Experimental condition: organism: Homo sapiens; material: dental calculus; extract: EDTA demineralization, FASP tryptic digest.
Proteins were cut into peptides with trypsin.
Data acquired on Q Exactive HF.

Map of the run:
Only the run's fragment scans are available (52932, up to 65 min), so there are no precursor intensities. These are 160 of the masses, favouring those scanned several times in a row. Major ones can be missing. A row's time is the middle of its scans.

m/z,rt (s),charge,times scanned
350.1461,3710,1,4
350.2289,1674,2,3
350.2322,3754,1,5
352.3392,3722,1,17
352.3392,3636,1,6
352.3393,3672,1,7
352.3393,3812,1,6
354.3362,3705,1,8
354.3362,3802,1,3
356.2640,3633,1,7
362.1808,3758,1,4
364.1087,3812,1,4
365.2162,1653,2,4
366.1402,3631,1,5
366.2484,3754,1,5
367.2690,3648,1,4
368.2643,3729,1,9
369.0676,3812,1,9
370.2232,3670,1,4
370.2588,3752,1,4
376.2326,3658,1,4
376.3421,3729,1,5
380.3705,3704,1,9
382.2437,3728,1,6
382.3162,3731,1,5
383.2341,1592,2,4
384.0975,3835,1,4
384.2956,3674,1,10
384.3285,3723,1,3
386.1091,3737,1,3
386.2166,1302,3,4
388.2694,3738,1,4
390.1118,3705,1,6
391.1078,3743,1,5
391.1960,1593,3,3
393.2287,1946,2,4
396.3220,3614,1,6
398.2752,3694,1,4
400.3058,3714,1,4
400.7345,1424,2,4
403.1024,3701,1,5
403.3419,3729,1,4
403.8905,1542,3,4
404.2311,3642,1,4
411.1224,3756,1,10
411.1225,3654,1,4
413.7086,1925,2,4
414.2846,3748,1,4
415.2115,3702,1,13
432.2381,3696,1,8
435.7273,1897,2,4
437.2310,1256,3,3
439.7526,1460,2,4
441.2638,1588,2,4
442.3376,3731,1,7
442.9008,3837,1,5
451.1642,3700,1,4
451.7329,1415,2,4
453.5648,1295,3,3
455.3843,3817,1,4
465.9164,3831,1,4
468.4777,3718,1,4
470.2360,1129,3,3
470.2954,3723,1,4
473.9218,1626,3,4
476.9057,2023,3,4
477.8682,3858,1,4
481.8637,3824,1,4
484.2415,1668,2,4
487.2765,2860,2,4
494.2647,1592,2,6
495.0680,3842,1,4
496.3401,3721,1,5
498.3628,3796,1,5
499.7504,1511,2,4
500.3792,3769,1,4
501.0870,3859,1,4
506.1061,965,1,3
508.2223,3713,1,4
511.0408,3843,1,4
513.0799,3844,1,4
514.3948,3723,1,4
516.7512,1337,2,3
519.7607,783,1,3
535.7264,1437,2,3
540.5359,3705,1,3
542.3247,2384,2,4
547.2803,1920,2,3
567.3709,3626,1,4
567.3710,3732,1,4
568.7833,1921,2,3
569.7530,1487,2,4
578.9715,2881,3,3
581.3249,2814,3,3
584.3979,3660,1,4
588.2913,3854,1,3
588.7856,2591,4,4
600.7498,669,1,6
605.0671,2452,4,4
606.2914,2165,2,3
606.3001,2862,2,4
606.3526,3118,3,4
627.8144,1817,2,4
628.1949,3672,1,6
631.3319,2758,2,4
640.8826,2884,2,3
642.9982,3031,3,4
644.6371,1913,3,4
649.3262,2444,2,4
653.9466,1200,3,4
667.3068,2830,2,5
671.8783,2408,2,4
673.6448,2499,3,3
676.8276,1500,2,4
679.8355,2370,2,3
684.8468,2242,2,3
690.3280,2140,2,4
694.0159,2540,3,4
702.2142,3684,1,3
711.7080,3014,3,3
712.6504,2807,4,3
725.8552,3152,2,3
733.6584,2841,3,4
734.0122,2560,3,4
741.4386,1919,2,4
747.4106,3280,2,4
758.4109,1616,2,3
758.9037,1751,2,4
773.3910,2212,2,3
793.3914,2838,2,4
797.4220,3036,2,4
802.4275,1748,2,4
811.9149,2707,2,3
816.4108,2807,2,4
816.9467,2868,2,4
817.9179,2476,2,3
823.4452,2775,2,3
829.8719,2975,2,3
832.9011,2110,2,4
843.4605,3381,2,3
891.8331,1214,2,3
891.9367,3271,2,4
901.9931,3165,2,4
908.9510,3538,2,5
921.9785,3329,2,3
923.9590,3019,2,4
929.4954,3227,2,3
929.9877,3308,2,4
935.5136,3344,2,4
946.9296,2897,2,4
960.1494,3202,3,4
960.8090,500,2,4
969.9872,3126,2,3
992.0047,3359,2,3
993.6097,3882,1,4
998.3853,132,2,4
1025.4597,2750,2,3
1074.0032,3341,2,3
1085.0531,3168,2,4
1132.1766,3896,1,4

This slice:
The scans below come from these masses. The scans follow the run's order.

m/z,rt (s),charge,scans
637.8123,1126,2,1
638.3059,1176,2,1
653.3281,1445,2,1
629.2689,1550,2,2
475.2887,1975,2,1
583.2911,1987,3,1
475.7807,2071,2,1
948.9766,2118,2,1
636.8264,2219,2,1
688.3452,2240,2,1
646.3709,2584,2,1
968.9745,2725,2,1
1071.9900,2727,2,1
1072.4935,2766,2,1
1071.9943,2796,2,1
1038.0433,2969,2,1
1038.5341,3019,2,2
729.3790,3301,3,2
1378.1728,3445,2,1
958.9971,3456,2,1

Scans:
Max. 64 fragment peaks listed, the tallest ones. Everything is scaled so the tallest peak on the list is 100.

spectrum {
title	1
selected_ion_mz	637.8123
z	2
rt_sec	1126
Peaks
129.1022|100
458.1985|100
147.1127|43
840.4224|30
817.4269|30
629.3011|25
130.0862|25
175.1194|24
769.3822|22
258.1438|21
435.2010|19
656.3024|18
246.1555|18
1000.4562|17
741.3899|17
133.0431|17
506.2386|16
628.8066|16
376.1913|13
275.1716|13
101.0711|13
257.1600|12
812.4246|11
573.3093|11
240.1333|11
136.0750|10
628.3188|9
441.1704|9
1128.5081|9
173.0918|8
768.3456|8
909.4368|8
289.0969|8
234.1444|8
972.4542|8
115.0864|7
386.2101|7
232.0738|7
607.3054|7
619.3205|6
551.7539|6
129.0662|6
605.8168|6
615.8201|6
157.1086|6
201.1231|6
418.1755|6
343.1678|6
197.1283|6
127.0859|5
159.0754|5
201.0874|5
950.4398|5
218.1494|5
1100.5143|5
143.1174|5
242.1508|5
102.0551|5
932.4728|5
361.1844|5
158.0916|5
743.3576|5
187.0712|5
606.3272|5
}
Assigned peaks: 147.1127: y1 +K | 275.1716: y2 +Q | 435.2010: y3 +C(cam) | 506.2386: y4 +A | 619.3205: y5 +I | 817.4269: y7 +PT | 343.1678: b3 +RGE | 458.1985: b4 +D | 656.3024: b6 +PT | 769.3822: b7 +I | 840.4224: b8 +A | 1000.4562: b9 +C(cam) | 1128.5081: b10 +Q | 129.1022: y1-18 | 130.0862: y1-17 | 257.1600: y2-18 | 258.1438: y2-17 | 418.1755: y3-17 | 1100.5143: y10-18 | 441.1704: b4-17 | 376.1913: b7-18^2+ | 741.3899: a7 | 812.4246: a8 | 972.4542: a9 | 628.8066: parent-18^2+ | 629.3011: parent-17^2+ | 159.0754: GE-28 internal | 187.0712: GE internal | 232.0738: AC(cam) internal | 289.0969: C(cam)Q internal | 101.0711: Q immonium | 102.0551: E immonium | 133.0431: C(cam) immonium
Putative IDs:
1. RGEDPTIAC(cam)QK (near certain, 99%)

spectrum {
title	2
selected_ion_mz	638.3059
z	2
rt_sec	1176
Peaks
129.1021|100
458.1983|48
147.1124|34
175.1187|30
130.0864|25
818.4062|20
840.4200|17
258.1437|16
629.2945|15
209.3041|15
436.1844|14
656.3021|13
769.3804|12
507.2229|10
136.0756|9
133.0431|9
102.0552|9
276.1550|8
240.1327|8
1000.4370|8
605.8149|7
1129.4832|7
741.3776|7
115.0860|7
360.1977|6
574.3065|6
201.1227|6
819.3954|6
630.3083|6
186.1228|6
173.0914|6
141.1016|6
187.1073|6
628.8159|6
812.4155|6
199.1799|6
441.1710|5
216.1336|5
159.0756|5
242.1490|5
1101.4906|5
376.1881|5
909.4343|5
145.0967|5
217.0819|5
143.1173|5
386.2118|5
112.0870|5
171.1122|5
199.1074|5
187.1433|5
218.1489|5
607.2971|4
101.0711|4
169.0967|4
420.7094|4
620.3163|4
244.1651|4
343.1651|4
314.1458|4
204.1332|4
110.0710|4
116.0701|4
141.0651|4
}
Against scan 1, this peptide measures about 0.99 Da heavier. Recurring here: that scan's b4, b6, b7, b8, b9 and y1. Moved by the same mass: that scan's b10 to 1129.4832, y2 to 276.1550, y3 to 436.1844, y4 to 507.2229, y7 to 818.4062.
Assigned peaks: 147.1124: y1 +K | 276.1550: y2 +Q(deam) | 436.1844: y3 +C(cam) | 507.2229: y4 +A | 818.4062: y7 +PTI | 458.1983: b4 | 656.3021: b6 +PT | 769.3804: b7 +I | 840.4200: b8 +A | 420.7094: b8^2+ | 1000.4370: b9 +C(cam) | 1129.4832: b10 +Q(deam) | 129.1021: y1-18 | 130.0864: y1-17 | 258.1437: y2-18 | 1101.4906: y10-18 | 441.1710: b4-17 | 376.1881: b7-18^2+ | 629.2945: parent-18^2+ | 102.0552: E immonium | 112.0870: R-17 immonium | 133.0431: C(cam) immonium
Putative IDs:
1. RGEDPTIAC(cam)Q(deam)K (near certain, 99%)

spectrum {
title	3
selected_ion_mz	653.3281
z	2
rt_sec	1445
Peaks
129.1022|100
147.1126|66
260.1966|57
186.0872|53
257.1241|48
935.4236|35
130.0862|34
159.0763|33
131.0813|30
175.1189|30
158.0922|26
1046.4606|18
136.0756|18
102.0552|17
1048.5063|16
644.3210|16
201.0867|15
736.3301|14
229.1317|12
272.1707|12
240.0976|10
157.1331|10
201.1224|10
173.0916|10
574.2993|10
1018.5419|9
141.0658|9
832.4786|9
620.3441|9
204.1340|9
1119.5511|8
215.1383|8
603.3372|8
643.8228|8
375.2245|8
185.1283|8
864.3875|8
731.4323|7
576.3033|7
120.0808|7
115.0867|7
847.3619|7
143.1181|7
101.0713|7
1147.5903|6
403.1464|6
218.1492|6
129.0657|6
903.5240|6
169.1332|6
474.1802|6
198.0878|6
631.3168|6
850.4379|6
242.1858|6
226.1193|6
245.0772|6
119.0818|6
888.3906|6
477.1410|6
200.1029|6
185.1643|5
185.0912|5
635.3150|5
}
Assigned peaks: 147.1126: y1 +K | 260.1966: y2 +I | 375.2245: y3 +N(deam) | 603.3372: y5 +VE | 731.4323: y6 +K | 832.4786: y7 +T | 903.5240: y8 +A | 1018.5419: y9 +N(deam) | 1147.5903: y10 +E | 574.2993: y10^2+ | 159.0763: b2 +SA | 403.1464: b4 +EN(deam) | 474.1802: b5 +A | 1046.4606: b10 | 129.1022: y1-18 | 130.0862: y1-17 | 242.1858: y2-18 | 141.0658: b2-18 | 131.0813: a2 | 644.3210: parent-18^2+ | 102.0552: E immonium
Putative IDs:
1. SAEN(deam)ATKVEN(deam)IK (near certain, 99%)

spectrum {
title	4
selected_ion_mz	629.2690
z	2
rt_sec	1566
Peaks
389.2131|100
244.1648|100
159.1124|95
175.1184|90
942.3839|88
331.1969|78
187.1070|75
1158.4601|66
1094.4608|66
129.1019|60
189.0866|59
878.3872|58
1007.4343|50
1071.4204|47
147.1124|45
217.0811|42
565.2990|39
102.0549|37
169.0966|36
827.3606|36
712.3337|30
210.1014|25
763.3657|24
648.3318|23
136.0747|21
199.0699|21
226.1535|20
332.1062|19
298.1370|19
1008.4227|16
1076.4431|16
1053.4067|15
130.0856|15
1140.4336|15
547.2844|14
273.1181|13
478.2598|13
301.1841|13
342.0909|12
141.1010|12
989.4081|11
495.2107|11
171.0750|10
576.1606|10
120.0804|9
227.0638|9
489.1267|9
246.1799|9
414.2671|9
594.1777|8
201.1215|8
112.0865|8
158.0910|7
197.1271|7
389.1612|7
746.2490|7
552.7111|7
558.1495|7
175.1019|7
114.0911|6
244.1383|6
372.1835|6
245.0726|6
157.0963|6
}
Assigned peaks: 147.1124: y1 +K | 244.1648: y2 +P | 331.1969: y3 +S | 478.2598: y4 +F | 565.2990: y5 +S | 712.3337: y6 +M(ox) | 827.3606: y7 +D | 942.3839: y8 +N(deam) | 1071.4204: y9 +E | 1158.4601: y10 +S | 187.1070: b2 +VS | 129.1019: y1-18 | 130.0856: y1-17 | 226.1535: y2-18 | 547.2844: y5-18 | 648.3318: y6-64 | 878.3872: y8-64 | 1007.4343: y9-64 | 1053.4067: y9-18 | 1094.4608: y10-64 | 169.0966: b2-18 | 298.1370: b3-18 | 159.1124: a2 | 189.0866: SE-28 internal | 199.0699: SE-18 internal | 217.0811: SE internal | 332.1062: SEN(deam) internal | 102.0549: E immonium | 120.0804: F immonium
Putative IDs:
1. VSEN(deam)DM(ox)SFSPK (near certain, 99%)

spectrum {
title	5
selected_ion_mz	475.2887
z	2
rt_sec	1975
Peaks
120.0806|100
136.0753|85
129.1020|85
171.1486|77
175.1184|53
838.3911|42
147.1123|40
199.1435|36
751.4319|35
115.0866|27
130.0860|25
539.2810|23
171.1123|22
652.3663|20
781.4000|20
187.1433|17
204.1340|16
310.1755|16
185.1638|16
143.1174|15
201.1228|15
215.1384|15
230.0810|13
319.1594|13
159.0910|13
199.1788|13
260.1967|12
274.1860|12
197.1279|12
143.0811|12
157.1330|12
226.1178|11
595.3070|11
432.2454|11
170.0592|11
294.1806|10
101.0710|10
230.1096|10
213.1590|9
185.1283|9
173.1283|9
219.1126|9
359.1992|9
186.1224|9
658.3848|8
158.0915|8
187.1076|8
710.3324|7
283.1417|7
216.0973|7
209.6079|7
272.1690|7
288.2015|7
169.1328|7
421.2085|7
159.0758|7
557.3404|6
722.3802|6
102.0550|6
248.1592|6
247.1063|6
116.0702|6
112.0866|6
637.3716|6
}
Assigned peaks: 147.1123: y1 +K | 310.1755: y2 +Y | 539.2810: y4 +TQ | 652.3663: y5 +L | 751.4319: y6 +V | 199.1435: b2 +VV | 129.1020: y1-18 | 130.0860: y1-17 | 421.2085: y3-17 | 171.1486: a2 | 101.0710: Q immonium | 136.0753: Y immonium
Putative IDs:
1. VVVLTQYK (near certain, 99%)

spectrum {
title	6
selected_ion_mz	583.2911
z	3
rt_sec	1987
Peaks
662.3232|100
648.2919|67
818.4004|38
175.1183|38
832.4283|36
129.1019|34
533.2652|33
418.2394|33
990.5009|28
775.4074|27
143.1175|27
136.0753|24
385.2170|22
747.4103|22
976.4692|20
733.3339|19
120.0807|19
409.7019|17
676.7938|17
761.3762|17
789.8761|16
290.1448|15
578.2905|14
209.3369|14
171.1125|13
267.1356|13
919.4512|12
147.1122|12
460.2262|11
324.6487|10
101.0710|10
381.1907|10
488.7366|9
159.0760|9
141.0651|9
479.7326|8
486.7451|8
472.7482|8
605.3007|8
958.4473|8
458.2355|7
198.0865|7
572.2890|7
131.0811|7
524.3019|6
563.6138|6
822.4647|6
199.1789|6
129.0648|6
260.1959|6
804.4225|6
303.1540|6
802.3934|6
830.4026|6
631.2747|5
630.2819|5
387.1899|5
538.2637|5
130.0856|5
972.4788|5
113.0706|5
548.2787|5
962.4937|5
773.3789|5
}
Assigned peaks: none
Putative IDs: none found

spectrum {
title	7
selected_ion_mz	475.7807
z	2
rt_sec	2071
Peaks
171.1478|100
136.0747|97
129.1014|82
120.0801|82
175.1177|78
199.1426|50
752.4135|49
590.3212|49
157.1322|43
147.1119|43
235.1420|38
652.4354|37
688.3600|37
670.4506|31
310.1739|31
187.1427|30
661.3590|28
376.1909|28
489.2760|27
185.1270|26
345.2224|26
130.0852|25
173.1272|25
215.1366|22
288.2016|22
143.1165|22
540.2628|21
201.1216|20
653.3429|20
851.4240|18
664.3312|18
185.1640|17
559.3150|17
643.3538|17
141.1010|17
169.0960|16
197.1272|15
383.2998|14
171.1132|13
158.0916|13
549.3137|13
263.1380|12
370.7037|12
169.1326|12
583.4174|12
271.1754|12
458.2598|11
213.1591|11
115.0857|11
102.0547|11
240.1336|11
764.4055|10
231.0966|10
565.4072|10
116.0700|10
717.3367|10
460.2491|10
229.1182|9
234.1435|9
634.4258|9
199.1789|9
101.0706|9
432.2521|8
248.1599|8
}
Relative to scan 5, this peptide measures about 0.98 Da heavier. The peaks in common include scan 5's b2, y1 and y2. Shifted by that mass: that scan's y4 to 540.2628, y5 to 653.3429, y6 to 752.4135.
Assigned peaks: 147.1119: y1 +K | 310.1739: y2 +Y | 540.2628: y4 +TQ(deam) | 653.3429: y5 +L | 752.4135: y6 +V | 199.1426: b2 +VV | 129.1014: y1-18 | 130.0852: y1-17 | 171.1478: a2 | 136.0747: Y immonium
Putative IDs:
1. VVVLTQ(deam)YK (near certain, 98%)

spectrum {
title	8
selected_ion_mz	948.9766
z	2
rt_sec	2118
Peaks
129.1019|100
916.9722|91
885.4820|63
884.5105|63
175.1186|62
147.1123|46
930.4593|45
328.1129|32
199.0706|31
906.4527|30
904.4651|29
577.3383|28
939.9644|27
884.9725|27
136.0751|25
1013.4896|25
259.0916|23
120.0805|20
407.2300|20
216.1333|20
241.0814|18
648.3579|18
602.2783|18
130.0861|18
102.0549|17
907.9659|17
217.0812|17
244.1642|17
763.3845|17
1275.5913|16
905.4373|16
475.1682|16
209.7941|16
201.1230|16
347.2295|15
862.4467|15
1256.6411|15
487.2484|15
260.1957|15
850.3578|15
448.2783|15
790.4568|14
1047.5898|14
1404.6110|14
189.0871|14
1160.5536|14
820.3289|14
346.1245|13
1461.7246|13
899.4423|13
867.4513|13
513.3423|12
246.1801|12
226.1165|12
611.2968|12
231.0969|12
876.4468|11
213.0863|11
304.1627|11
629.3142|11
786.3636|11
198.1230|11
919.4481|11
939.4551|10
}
Assigned peaks: 147.1123: y1 +K | 260.1957: y2 +L | 407.2300: y3 +M(ox) | 577.3383: y5 +GL | 790.4568: y7 +NV | 1047.5898: y10 +GTV | 899.4423: y17^2+ | 487.2484: b5 | 602.2783: b6 +D | 850.3578: b8 +M(ox)T | 130.0861: y1-17 | 513.3423: y5-64 | 1461.7246: y14-64 | 226.1165: b3-18 | 786.3636: b8-64 | 129.1019: a2 | 216.1333: a3 | 916.9722: parent-64^2+ | 939.9644: parent-18^2+
Putative IDs:
1. VGSKDDM(ox)TGTVNVGLM(ox)LK (near certain, 98%)

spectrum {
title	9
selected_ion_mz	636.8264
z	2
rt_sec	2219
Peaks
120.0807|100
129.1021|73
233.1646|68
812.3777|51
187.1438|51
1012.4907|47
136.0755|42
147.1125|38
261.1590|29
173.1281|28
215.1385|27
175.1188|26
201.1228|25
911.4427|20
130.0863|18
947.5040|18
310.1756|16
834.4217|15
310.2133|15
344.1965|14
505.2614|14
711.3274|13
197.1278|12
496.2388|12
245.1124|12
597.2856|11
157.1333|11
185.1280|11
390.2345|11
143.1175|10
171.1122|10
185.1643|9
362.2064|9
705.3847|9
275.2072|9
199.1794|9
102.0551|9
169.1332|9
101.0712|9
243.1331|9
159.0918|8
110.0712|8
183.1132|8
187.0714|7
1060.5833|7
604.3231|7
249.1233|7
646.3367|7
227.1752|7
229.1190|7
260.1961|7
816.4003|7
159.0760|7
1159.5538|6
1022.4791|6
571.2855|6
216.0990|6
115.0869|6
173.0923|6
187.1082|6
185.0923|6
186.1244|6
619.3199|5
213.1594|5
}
Assigned peaks: 147.1125: y1 +K | 310.1756: y2 +Y | 496.2388: y4 +GE | 597.2856: y5 +T | 711.3274: y6 +N | 812.3777: y7 +T | 911.4427: y8 +V | 1012.4907: y9 +T | 1159.5538: y10 +F | 261.1590: b2 +LF | 362.2064: b3 +T | 129.1021: y1-18 | 130.0863: y1-17 | 344.1965: b3-18 | 233.1646: a2 | 159.0760: TG internal | 173.1281: TV-28 internal | 183.1132: TV-18 internal | 187.0714: GE internal | 201.1228: TV internal | 216.0990: TN internal | 249.1233: FT internal | 102.0551: E immonium | 120.0807: F immonium | 136.0755: Y immonium
Putative IDs:
1. LFTVTNTGEYK (near certain, 99%)

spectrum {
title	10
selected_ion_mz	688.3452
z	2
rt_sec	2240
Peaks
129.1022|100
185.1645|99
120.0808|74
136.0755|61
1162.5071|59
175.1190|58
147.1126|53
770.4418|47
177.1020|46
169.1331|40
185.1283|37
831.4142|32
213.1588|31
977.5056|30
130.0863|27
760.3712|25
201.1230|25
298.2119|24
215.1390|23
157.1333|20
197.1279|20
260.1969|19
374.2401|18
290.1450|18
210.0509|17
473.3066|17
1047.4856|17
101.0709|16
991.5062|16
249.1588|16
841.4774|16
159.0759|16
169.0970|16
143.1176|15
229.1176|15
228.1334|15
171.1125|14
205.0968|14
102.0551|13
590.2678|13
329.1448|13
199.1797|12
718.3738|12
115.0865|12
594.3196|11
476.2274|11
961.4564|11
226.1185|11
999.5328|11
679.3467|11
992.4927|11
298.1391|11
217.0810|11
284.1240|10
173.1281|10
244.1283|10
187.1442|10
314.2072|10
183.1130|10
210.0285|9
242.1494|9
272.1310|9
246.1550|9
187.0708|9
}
Assigned peaks: 147.1126: y1 +K | 260.1969: y2 +L | 374.2401: y3 +N | 473.3066: y4 +V | 770.4418: y7 +PAE | 841.4774: y8 +A | 205.0968: b2 +GF | 129.1022: y1-18 | 130.0863: y1-17 | 177.1020: a2 | 679.3467: parent-18^2+ | 298.1391: PAE internal | 102.0551: E immonium | 120.0808: F immonium
Putative IDs:
1. GFGDGTAPAEVNLK (near certain, 99%)

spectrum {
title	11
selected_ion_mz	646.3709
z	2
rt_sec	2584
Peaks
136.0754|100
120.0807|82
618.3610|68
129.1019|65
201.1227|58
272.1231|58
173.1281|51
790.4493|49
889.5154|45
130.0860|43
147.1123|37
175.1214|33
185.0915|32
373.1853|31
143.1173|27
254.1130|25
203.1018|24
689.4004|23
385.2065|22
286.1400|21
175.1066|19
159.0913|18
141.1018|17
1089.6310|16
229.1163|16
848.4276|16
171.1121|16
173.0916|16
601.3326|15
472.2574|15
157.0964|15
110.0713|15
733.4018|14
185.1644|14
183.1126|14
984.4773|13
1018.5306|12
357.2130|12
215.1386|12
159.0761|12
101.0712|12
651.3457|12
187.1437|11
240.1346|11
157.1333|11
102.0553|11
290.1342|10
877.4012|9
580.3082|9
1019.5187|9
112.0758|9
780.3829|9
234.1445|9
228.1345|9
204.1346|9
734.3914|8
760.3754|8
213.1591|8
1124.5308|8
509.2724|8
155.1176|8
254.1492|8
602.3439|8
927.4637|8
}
Assigned peaks: 147.1123: y1 +K | 618.3610: y5 | 689.4004: y6 +A | 790.4493: y7 +T | 889.5154: y8 +V | 1089.6310: y10 +SI | 203.1018: b2 +TT | 290.1342: b3 +S | 129.1019: y1-18 | 130.0860: y1-17 | 357.2130: y3-17 | 601.3326: y5-17 | 185.0915: b2-18 | 272.1231: b3-18 | 385.2065: b4-18 | 175.1066: a2 | 373.1853: PFQ internal | 472.2574: PFQV internal | 101.0712: Q immonium | 120.0807: F immonium
Putative IDs:
1. TTSIVTAPFQVK (near certain, 99%)

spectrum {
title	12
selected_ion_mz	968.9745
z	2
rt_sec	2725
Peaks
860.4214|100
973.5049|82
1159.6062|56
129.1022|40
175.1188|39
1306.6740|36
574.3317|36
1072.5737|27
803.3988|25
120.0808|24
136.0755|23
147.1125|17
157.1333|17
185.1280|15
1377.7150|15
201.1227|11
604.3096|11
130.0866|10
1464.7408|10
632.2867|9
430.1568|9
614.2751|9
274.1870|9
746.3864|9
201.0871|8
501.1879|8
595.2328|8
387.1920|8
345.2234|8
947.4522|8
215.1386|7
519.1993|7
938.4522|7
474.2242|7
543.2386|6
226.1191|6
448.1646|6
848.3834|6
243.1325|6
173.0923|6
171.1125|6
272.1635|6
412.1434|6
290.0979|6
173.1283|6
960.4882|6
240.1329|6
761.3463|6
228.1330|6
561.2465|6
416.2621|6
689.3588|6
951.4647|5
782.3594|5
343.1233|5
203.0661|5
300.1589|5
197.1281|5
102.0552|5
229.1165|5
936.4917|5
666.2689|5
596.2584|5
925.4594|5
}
Assigned peaks: 175.1188: y1 +R | 274.1870: y2 +V | 345.2234: y3 +A | 416.2621: y4 +A | 574.3317: y6 +SA | 689.3588: y7 +D | 746.3864: y8 +G | 803.3988: y9 +G | 860.4214: y10 +G | 973.5049: y11 +I | 1072.5737: y12 +V | 201.1227: b2 +LS | 173.1283: a2 | 171.1125: IG internal | 173.0923: EA-28 internal | 201.0871: EA internal | 203.0661: DS internal | 228.1330: IGG internal | 102.0552: E immonium | 120.0808: F immonium
Putative IDs:
1. LSESEAFTVIGGGDSAAAVR (very likely, 90%)

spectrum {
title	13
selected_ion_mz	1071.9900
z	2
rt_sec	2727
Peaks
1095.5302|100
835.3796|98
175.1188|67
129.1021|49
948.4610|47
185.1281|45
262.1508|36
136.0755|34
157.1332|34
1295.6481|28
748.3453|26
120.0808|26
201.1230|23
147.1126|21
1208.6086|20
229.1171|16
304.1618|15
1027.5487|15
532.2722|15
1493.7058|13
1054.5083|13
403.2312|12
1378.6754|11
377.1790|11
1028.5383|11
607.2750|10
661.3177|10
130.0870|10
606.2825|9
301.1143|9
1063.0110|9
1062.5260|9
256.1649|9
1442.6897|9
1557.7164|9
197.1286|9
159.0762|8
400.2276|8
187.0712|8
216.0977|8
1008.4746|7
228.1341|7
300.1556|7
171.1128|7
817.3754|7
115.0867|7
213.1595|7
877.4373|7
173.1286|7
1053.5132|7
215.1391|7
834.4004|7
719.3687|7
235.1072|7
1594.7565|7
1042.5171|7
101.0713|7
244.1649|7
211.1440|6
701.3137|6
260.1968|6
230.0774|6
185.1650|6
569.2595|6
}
Assigned peaks: 175.1188: y1 +R | 304.1618: y2 +E | 403.2312: y3 +V | 532.2722: y4 +E | 661.3177: y5 +E | 748.3453: y6 +S | 835.3796: y7 +S | 948.4610: y8 +I | 1095.5302: y9 +F | 1208.6086: y10 +I | 1295.6481: y11 +S | 1442.6897: y12 +M(ox) | 1557.7164: y13 +D | 185.1281: b2 +AL | 256.1649: b3 +A | 701.3137: b7 | 817.3754: y7-18 | 1378.6754: y12-64 | 1493.7058: y13-64 | 1594.7565: y14-64 | 569.2595: b6-17 | 157.1332: a2 | 159.0762: AN(deam)-28 internal | 173.1286: SI-28 internal | 187.0712: AN(deam) internal | 201.1230: SI internal | 216.0977: NT internal | 229.1171: EV internal | 230.0774: N(deam)N internal | 300.1556: LAN(deam) internal | 301.1143: AN(deam)N internal | 120.0808: F immonium
Putative IDs:
1. ALAN(deam)NTDM(ox)SIFISSEEVER (likely, 75%)
2. ALANN(deam)TDM(ox)SIFISSEEVER (long shot, 25%)

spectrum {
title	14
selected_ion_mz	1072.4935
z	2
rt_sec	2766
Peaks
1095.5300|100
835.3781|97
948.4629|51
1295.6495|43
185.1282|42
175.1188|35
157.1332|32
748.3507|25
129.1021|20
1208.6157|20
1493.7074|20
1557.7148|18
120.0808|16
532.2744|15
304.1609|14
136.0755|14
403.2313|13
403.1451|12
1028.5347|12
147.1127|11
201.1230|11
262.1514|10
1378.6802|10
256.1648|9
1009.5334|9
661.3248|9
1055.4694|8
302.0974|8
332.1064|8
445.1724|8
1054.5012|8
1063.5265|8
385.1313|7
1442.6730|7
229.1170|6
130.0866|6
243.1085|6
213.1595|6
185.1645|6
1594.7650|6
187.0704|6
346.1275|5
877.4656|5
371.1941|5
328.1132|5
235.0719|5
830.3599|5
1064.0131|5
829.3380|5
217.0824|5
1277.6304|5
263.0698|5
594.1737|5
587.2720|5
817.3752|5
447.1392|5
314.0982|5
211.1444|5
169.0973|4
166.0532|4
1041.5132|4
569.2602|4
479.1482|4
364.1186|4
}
Assigned peaks: 175.1188: y1 +R | 304.1609: y2 +E | 403.2313: y3 +V | 532.2744: y4 +E | 661.3248: y5 +E | 748.3507: y6 +S | 835.3781: y7 +S | 948.4629: y8 +I | 1095.5300: y9 +F | 1208.6157: y10 +I | 1295.6495: y11 +S | 1442.6730: y12 +M(ox) | 1557.7148: y13 +D | 185.1282: b2 +AL | 256.1648: b3 +A | 371.1941: b4 +N(deam) | 587.2720: b6 +N(deam)T | 817.3752: y7-18 | 1277.6304: y11-18 | 1378.6802: y12-64 | 1493.7074: y13-64 | 1594.7650: y14-64 | 569.2602: b6-18 | 157.1332: a2 | 187.0704: AN(deam) internal | 201.1230: SI internal | 217.0824: N(deam)T internal | 229.1170: EV internal | 263.0698: DM(ox) internal | 302.0974: AN(deam)N(deam) internal | 314.0982: N(deam)N(deam)T-18 internal | 328.1132: SEE-18 internal | 332.1064: N(deam)N(deam)T internal | 346.1275: SEE internal | 364.1186: TDM(ox) internal | 403.1451: AN(deam)N(deam)T internal | 447.1392: N(deam)N(deam)TD internal | 120.0808: F immonium
Putative IDs:
1. ALAN(deam)N(deam)TDM(ox)SIFISSEEVER (likely, 80%)
2. ALAN(deam)NTDM(ox)SIFISSEEVER picked at isotope +1 (long shot, 20%)

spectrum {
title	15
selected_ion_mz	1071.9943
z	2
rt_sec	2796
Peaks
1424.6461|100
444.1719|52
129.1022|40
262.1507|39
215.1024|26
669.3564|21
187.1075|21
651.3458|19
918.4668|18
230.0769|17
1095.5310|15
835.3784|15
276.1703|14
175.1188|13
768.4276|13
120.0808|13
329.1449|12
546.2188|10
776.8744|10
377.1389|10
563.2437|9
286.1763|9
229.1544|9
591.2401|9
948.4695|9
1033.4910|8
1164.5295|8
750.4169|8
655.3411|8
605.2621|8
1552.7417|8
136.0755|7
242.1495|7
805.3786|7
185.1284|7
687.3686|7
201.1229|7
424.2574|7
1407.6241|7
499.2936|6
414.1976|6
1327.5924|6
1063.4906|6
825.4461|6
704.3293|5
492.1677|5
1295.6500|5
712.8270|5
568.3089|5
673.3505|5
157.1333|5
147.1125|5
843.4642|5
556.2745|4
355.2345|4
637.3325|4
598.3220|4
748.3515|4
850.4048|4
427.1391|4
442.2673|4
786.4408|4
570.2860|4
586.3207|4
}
Assigned peaks: 175.1188: y1 +R | 748.3515: y6 | 835.3784: y7 +S | 948.4695: y8 +I | 1095.5310: y9 +F | 1295.6500: y11 +SI | 185.1284: b2 +AL | 157.1333: a2 | 1063.4906: parent-17^2+ | 414.1976: LANN(deam) internal | 120.0808: F immonium
Putative IDs:
1. ALANN(deam)TDM(ox)SIFISSEEVER (toss-up, 45%)
2. ALAN(deam)NTDM(ox)SIFISSEEVER (long shot, 35%)

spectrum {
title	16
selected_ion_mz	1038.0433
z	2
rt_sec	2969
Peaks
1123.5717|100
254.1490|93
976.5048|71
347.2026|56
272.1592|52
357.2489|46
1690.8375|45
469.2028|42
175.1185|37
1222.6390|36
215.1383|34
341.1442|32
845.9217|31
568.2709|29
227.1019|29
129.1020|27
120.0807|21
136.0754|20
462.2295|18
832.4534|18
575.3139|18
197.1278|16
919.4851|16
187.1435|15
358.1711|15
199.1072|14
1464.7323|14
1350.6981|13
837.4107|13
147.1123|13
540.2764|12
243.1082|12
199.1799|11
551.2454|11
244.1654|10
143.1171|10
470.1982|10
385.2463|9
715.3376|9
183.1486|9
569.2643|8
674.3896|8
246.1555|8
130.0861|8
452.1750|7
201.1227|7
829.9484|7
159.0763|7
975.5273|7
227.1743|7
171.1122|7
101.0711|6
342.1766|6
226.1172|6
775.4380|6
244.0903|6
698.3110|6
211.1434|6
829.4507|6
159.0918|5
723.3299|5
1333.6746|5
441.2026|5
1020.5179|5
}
Assigned peaks: 175.1185: y1 +R | 246.1555: y2 +A | 347.2026: y3 +T | 462.2295: y4 +D | 575.3139: y5 +L | 832.4534: y8 +GTV | 919.4851: y9 +S | 976.5048: y10 +G | 1123.5717: y11 +F | 1222.6390: y12 +V | 1350.6981: y13 +Q | 1464.7323: y14 +N | 1690.8375: y16 +PE | 845.9217: y16^2+ | 215.1383: b2 +IT | 272.1592: b3 +G | 385.2463: b4 +L | 1333.6746: y13-17 | 837.4107: y16-17^2+ | 197.1278: b2-18 | 254.1490: b3-18 | 187.1435: a2 | 244.1654: a3 | 357.2489: a4 | 143.1171: GL-28 internal | 159.0763: TG internal | 171.1122: GL internal | 183.1486: LP-28 internal | 199.1072: PE-28 internal | 201.1227: TV internal | 211.1434: LP internal | 227.1019: PE internal | 243.1082: NQ internal | 244.0903: EN internal | 341.1442: PEN internal | 342.1766: NQV internal | 469.2028: PENQ internal | 568.2709: PENQV internal | 715.3376: PENQVF internal | 101.0711: Q immonium | 120.0807: F immonium
Putative IDs:
1. ITGLPENQVFGSGTVLDTAR (near certain, 99%)

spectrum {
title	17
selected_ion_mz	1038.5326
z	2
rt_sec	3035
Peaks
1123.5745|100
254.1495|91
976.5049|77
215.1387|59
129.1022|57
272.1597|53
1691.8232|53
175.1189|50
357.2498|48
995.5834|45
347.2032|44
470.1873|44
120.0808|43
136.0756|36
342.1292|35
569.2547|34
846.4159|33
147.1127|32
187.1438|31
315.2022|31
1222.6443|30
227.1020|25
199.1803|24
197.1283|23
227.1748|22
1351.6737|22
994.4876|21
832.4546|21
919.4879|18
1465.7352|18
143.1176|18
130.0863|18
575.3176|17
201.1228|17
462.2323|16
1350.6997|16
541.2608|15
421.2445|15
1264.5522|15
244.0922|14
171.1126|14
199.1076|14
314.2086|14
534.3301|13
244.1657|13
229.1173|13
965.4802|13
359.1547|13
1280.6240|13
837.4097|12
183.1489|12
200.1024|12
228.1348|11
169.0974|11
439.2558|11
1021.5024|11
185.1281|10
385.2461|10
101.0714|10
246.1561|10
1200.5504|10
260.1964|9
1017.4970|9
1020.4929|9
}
Compared with scan 16, the neutral mass is about 0.98 Da heavier. The peaks in common include that scan's y4, y5, y8, y9, y10, y11, y12 and y13. Shifted by that mass, divided by the ion's charge: scan 16's y14 to 1465.7352, y16 to 1691.8232, y16^2+ to 846.4159.
Assigned peaks: 175.1189: y1 +R | 246.1561: y2 +A | 347.2032: y3 +T | 462.2323: y4 +D | 575.3176: y5 +L | 832.4546: y8 +GTV | 919.4879: y9 +S | 976.5049: y10 +G | 1123.5745: y11 +F | 1222.6443: y12 +V | 1350.6997: y13 +Q | 1465.7352: y14 +N(deam) | 1691.8232: y16 +PE | 846.4159: y16^2+ | 215.1387: b2 +IT | 272.1597: b3 +G | 385.2461: b4 +L | 197.1283: b2-18 | 254.1495: b3-18 | 187.1438: a2 | 244.1657: a3 | 357.2498: a4 | 143.1176: GL-28 internal | 171.1126: GL internal | 199.1076: PE-28 internal | 201.1228: TV internal | 227.1020: PE internal | 228.1348: QV internal | 229.1173: LD internal | 244.0922: N(deam)Q internal | 314.2086: TVL internal | 342.1292: PEN(deam) internal | 470.1873: PEN(deam)Q internal | 569.2547: PEN(deam)QV internal | 101.0714: Q immonium | 120.0808: F immonium
Putative IDs:
1. ITGLPEN(deam)QVFGSGTVLDTAR (likely, 75%)
2. ITGLPENQ(deam)VFGSGTVLDTAR (long shot, 25%)

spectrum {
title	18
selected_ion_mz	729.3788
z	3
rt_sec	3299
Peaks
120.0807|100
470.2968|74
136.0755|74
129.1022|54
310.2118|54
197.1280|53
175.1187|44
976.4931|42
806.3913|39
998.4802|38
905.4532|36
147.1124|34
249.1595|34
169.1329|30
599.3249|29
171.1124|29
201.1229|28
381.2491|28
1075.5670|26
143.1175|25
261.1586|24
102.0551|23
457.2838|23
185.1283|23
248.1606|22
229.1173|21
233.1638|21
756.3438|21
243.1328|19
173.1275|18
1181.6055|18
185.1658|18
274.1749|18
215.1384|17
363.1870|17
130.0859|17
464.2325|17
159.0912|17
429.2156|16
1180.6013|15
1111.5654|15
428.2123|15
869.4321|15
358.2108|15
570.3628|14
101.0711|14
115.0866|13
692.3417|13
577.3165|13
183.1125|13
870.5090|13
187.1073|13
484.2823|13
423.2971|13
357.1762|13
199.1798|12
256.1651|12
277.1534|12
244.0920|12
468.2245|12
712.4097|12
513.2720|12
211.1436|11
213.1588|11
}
Assigned peaks: 147.1124: y1 +K | 261.1586: y2 +N | 256.1651: b3 +AAL | 513.2720: b5 +EQ | 756.3438: b8 +GAD | 869.4321: b9 +I | 998.4802: b10 +E | 129.1022: y1-18 | 130.0859: y1-17 | 115.0866: a2 | 101.0711: Q immonium | 102.0551: E immonium
Putative IDs:
1. AALEQGADIEVVAVNDLTDNK picked at isotope +1 (likely, 65%)

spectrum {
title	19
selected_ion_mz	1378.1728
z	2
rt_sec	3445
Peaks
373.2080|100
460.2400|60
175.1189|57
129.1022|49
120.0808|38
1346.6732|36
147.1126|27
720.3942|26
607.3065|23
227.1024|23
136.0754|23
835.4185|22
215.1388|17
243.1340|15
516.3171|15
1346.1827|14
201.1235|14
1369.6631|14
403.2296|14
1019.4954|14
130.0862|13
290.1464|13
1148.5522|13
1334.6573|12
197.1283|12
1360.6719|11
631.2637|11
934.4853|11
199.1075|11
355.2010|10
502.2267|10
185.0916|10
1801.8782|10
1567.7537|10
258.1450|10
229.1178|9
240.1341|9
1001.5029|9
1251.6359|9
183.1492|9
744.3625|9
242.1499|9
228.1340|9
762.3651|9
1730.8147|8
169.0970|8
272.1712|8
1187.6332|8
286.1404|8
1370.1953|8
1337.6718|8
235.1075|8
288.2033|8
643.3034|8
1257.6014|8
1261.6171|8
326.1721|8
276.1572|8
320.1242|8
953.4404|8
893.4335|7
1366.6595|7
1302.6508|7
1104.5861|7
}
Assigned peaks: 147.1126: y1 +K | 276.1572: y2 +E | 373.2080: y3 +P | 460.2400: y4 +S | 607.3065: y5 +F | 720.3942: y6 +L | 835.4185: y7 +D | 934.4853: y8 +V | 1104.5861: y10 +GL | 1251.6359: y11 +M(ox) | 1366.6595: y12 +D | 243.1340: b2 +IE | 762.3651: b7 | 1019.4954: b9 +KE | 1148.5522: b10 +Q(deam) | 1261.6171: b11 +L | 129.1022: y1-18 | 130.0862: y1-17 | 258.1450: y2-18 | 355.2010: y3-18 | 1187.6332: y11-64 | 1302.6508: y12-64 | 1801.8782: y16-64 | 631.2637: b6-18 | 744.3625: b7-18 | 1001.5029: b9-18 | 215.1388: a2 | 1369.6631: parent-17^2+ | 185.0916: SP internal | 199.1075: PE-28 internal | 201.1235: SL internal | 227.1024: PE internal | 229.1178: DL internal | 235.1075: FS internal | 242.1499: LQ internal | 320.1242: DGF internal | 120.0808: F immonium
Putative IDs:
1. IEDGFSLKEQ(deam)LQDM(ox)GLVDLFSPEK (very likely, 95%)

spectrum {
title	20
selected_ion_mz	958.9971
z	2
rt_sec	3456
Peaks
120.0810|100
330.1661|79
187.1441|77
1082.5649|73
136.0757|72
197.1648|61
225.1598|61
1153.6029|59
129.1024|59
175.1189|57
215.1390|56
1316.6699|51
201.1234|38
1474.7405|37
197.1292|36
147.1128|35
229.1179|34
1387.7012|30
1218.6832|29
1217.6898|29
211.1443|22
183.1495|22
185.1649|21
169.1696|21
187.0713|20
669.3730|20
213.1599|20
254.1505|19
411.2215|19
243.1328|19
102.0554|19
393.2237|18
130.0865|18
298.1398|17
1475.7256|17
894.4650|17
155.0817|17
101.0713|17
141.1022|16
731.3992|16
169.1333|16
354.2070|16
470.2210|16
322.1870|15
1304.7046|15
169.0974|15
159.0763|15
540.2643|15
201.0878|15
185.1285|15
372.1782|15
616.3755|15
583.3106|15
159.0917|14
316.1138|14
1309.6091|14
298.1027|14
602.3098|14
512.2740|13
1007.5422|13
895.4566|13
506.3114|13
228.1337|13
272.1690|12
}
Assigned peaks: 175.1189: y1 +R | 322.1870: y2 +F | 393.2237: y3 +A | 506.3114: y4 +L | 669.3730: y5 +Y | 1082.5649: y9 | 1153.6029: y10 +A | 1316.6699: y11 +Y | 1387.7012: y12 +A | 1474.7405: y13 +S | 215.1390: b2 +TI | 330.1661: b3 +D | 197.1292: b2-18 | 512.2740: b5-18 | 583.3106: b6-18 | 187.1441: a2 | 159.0763: SA internal | 185.1285: LA internal | 201.1234: LS internal | 229.1179: ID internal | 101.0713: Q immonium | 120.0810: F immonium | 136.0757: Y immonium
Putative IDs:
1. TIDLSAYAGQQ(deam)VYLAFR (toss-up, 50%)
2. TIDLSAYAGQ(deam)QVYLAFR (toss-up, 45%)

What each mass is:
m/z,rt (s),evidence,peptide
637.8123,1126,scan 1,RGEDPTIAC(cam)QK
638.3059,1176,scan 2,RGEDPTIAC(cam)Q(deam)K
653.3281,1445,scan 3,SAEN(deam)ATKVEN(deam)IK
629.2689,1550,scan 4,VSEN(deam)DM(ox)SFSPK
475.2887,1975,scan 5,VVVLTQYK
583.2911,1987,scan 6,unknown
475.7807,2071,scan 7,VVVLTQ(deam)YK
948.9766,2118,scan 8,VGSKDDM(ox)TGTVNVGLM(ox)LK
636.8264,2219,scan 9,LFTVTNTGEYK
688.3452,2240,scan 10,GFGDGTAPAEVNLK
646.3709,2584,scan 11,TTSIVTAPFQVK
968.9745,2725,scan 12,LSESEAFTVIGGGDSAAAVR
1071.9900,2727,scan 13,ALAN(deam)NTDM(ox)SIFISSEEVER (site uncertain)
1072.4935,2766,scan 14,ALAN(deam)N(deam)TDM(ox)SIFISSEEVER (uncertain)
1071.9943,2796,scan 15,ALANN(deam)TDM(ox)SIFISSEEVER (only a guess)
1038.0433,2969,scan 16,ITGLPENQVFGSGTVLDTAR
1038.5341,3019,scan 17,ITGLPEN(deam)QVFGSGTVLDTAR (site uncertain)
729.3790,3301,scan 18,AALEQGADIEVVAVNDLTDNK picked at isotope +1 (uncertain)
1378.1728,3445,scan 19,IEDGFSLKEQ(deam)LQDM(ox)GLVDLFSPEK
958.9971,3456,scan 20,TIDLSAYAGQQ(deam)VYLAFR (site uncertain)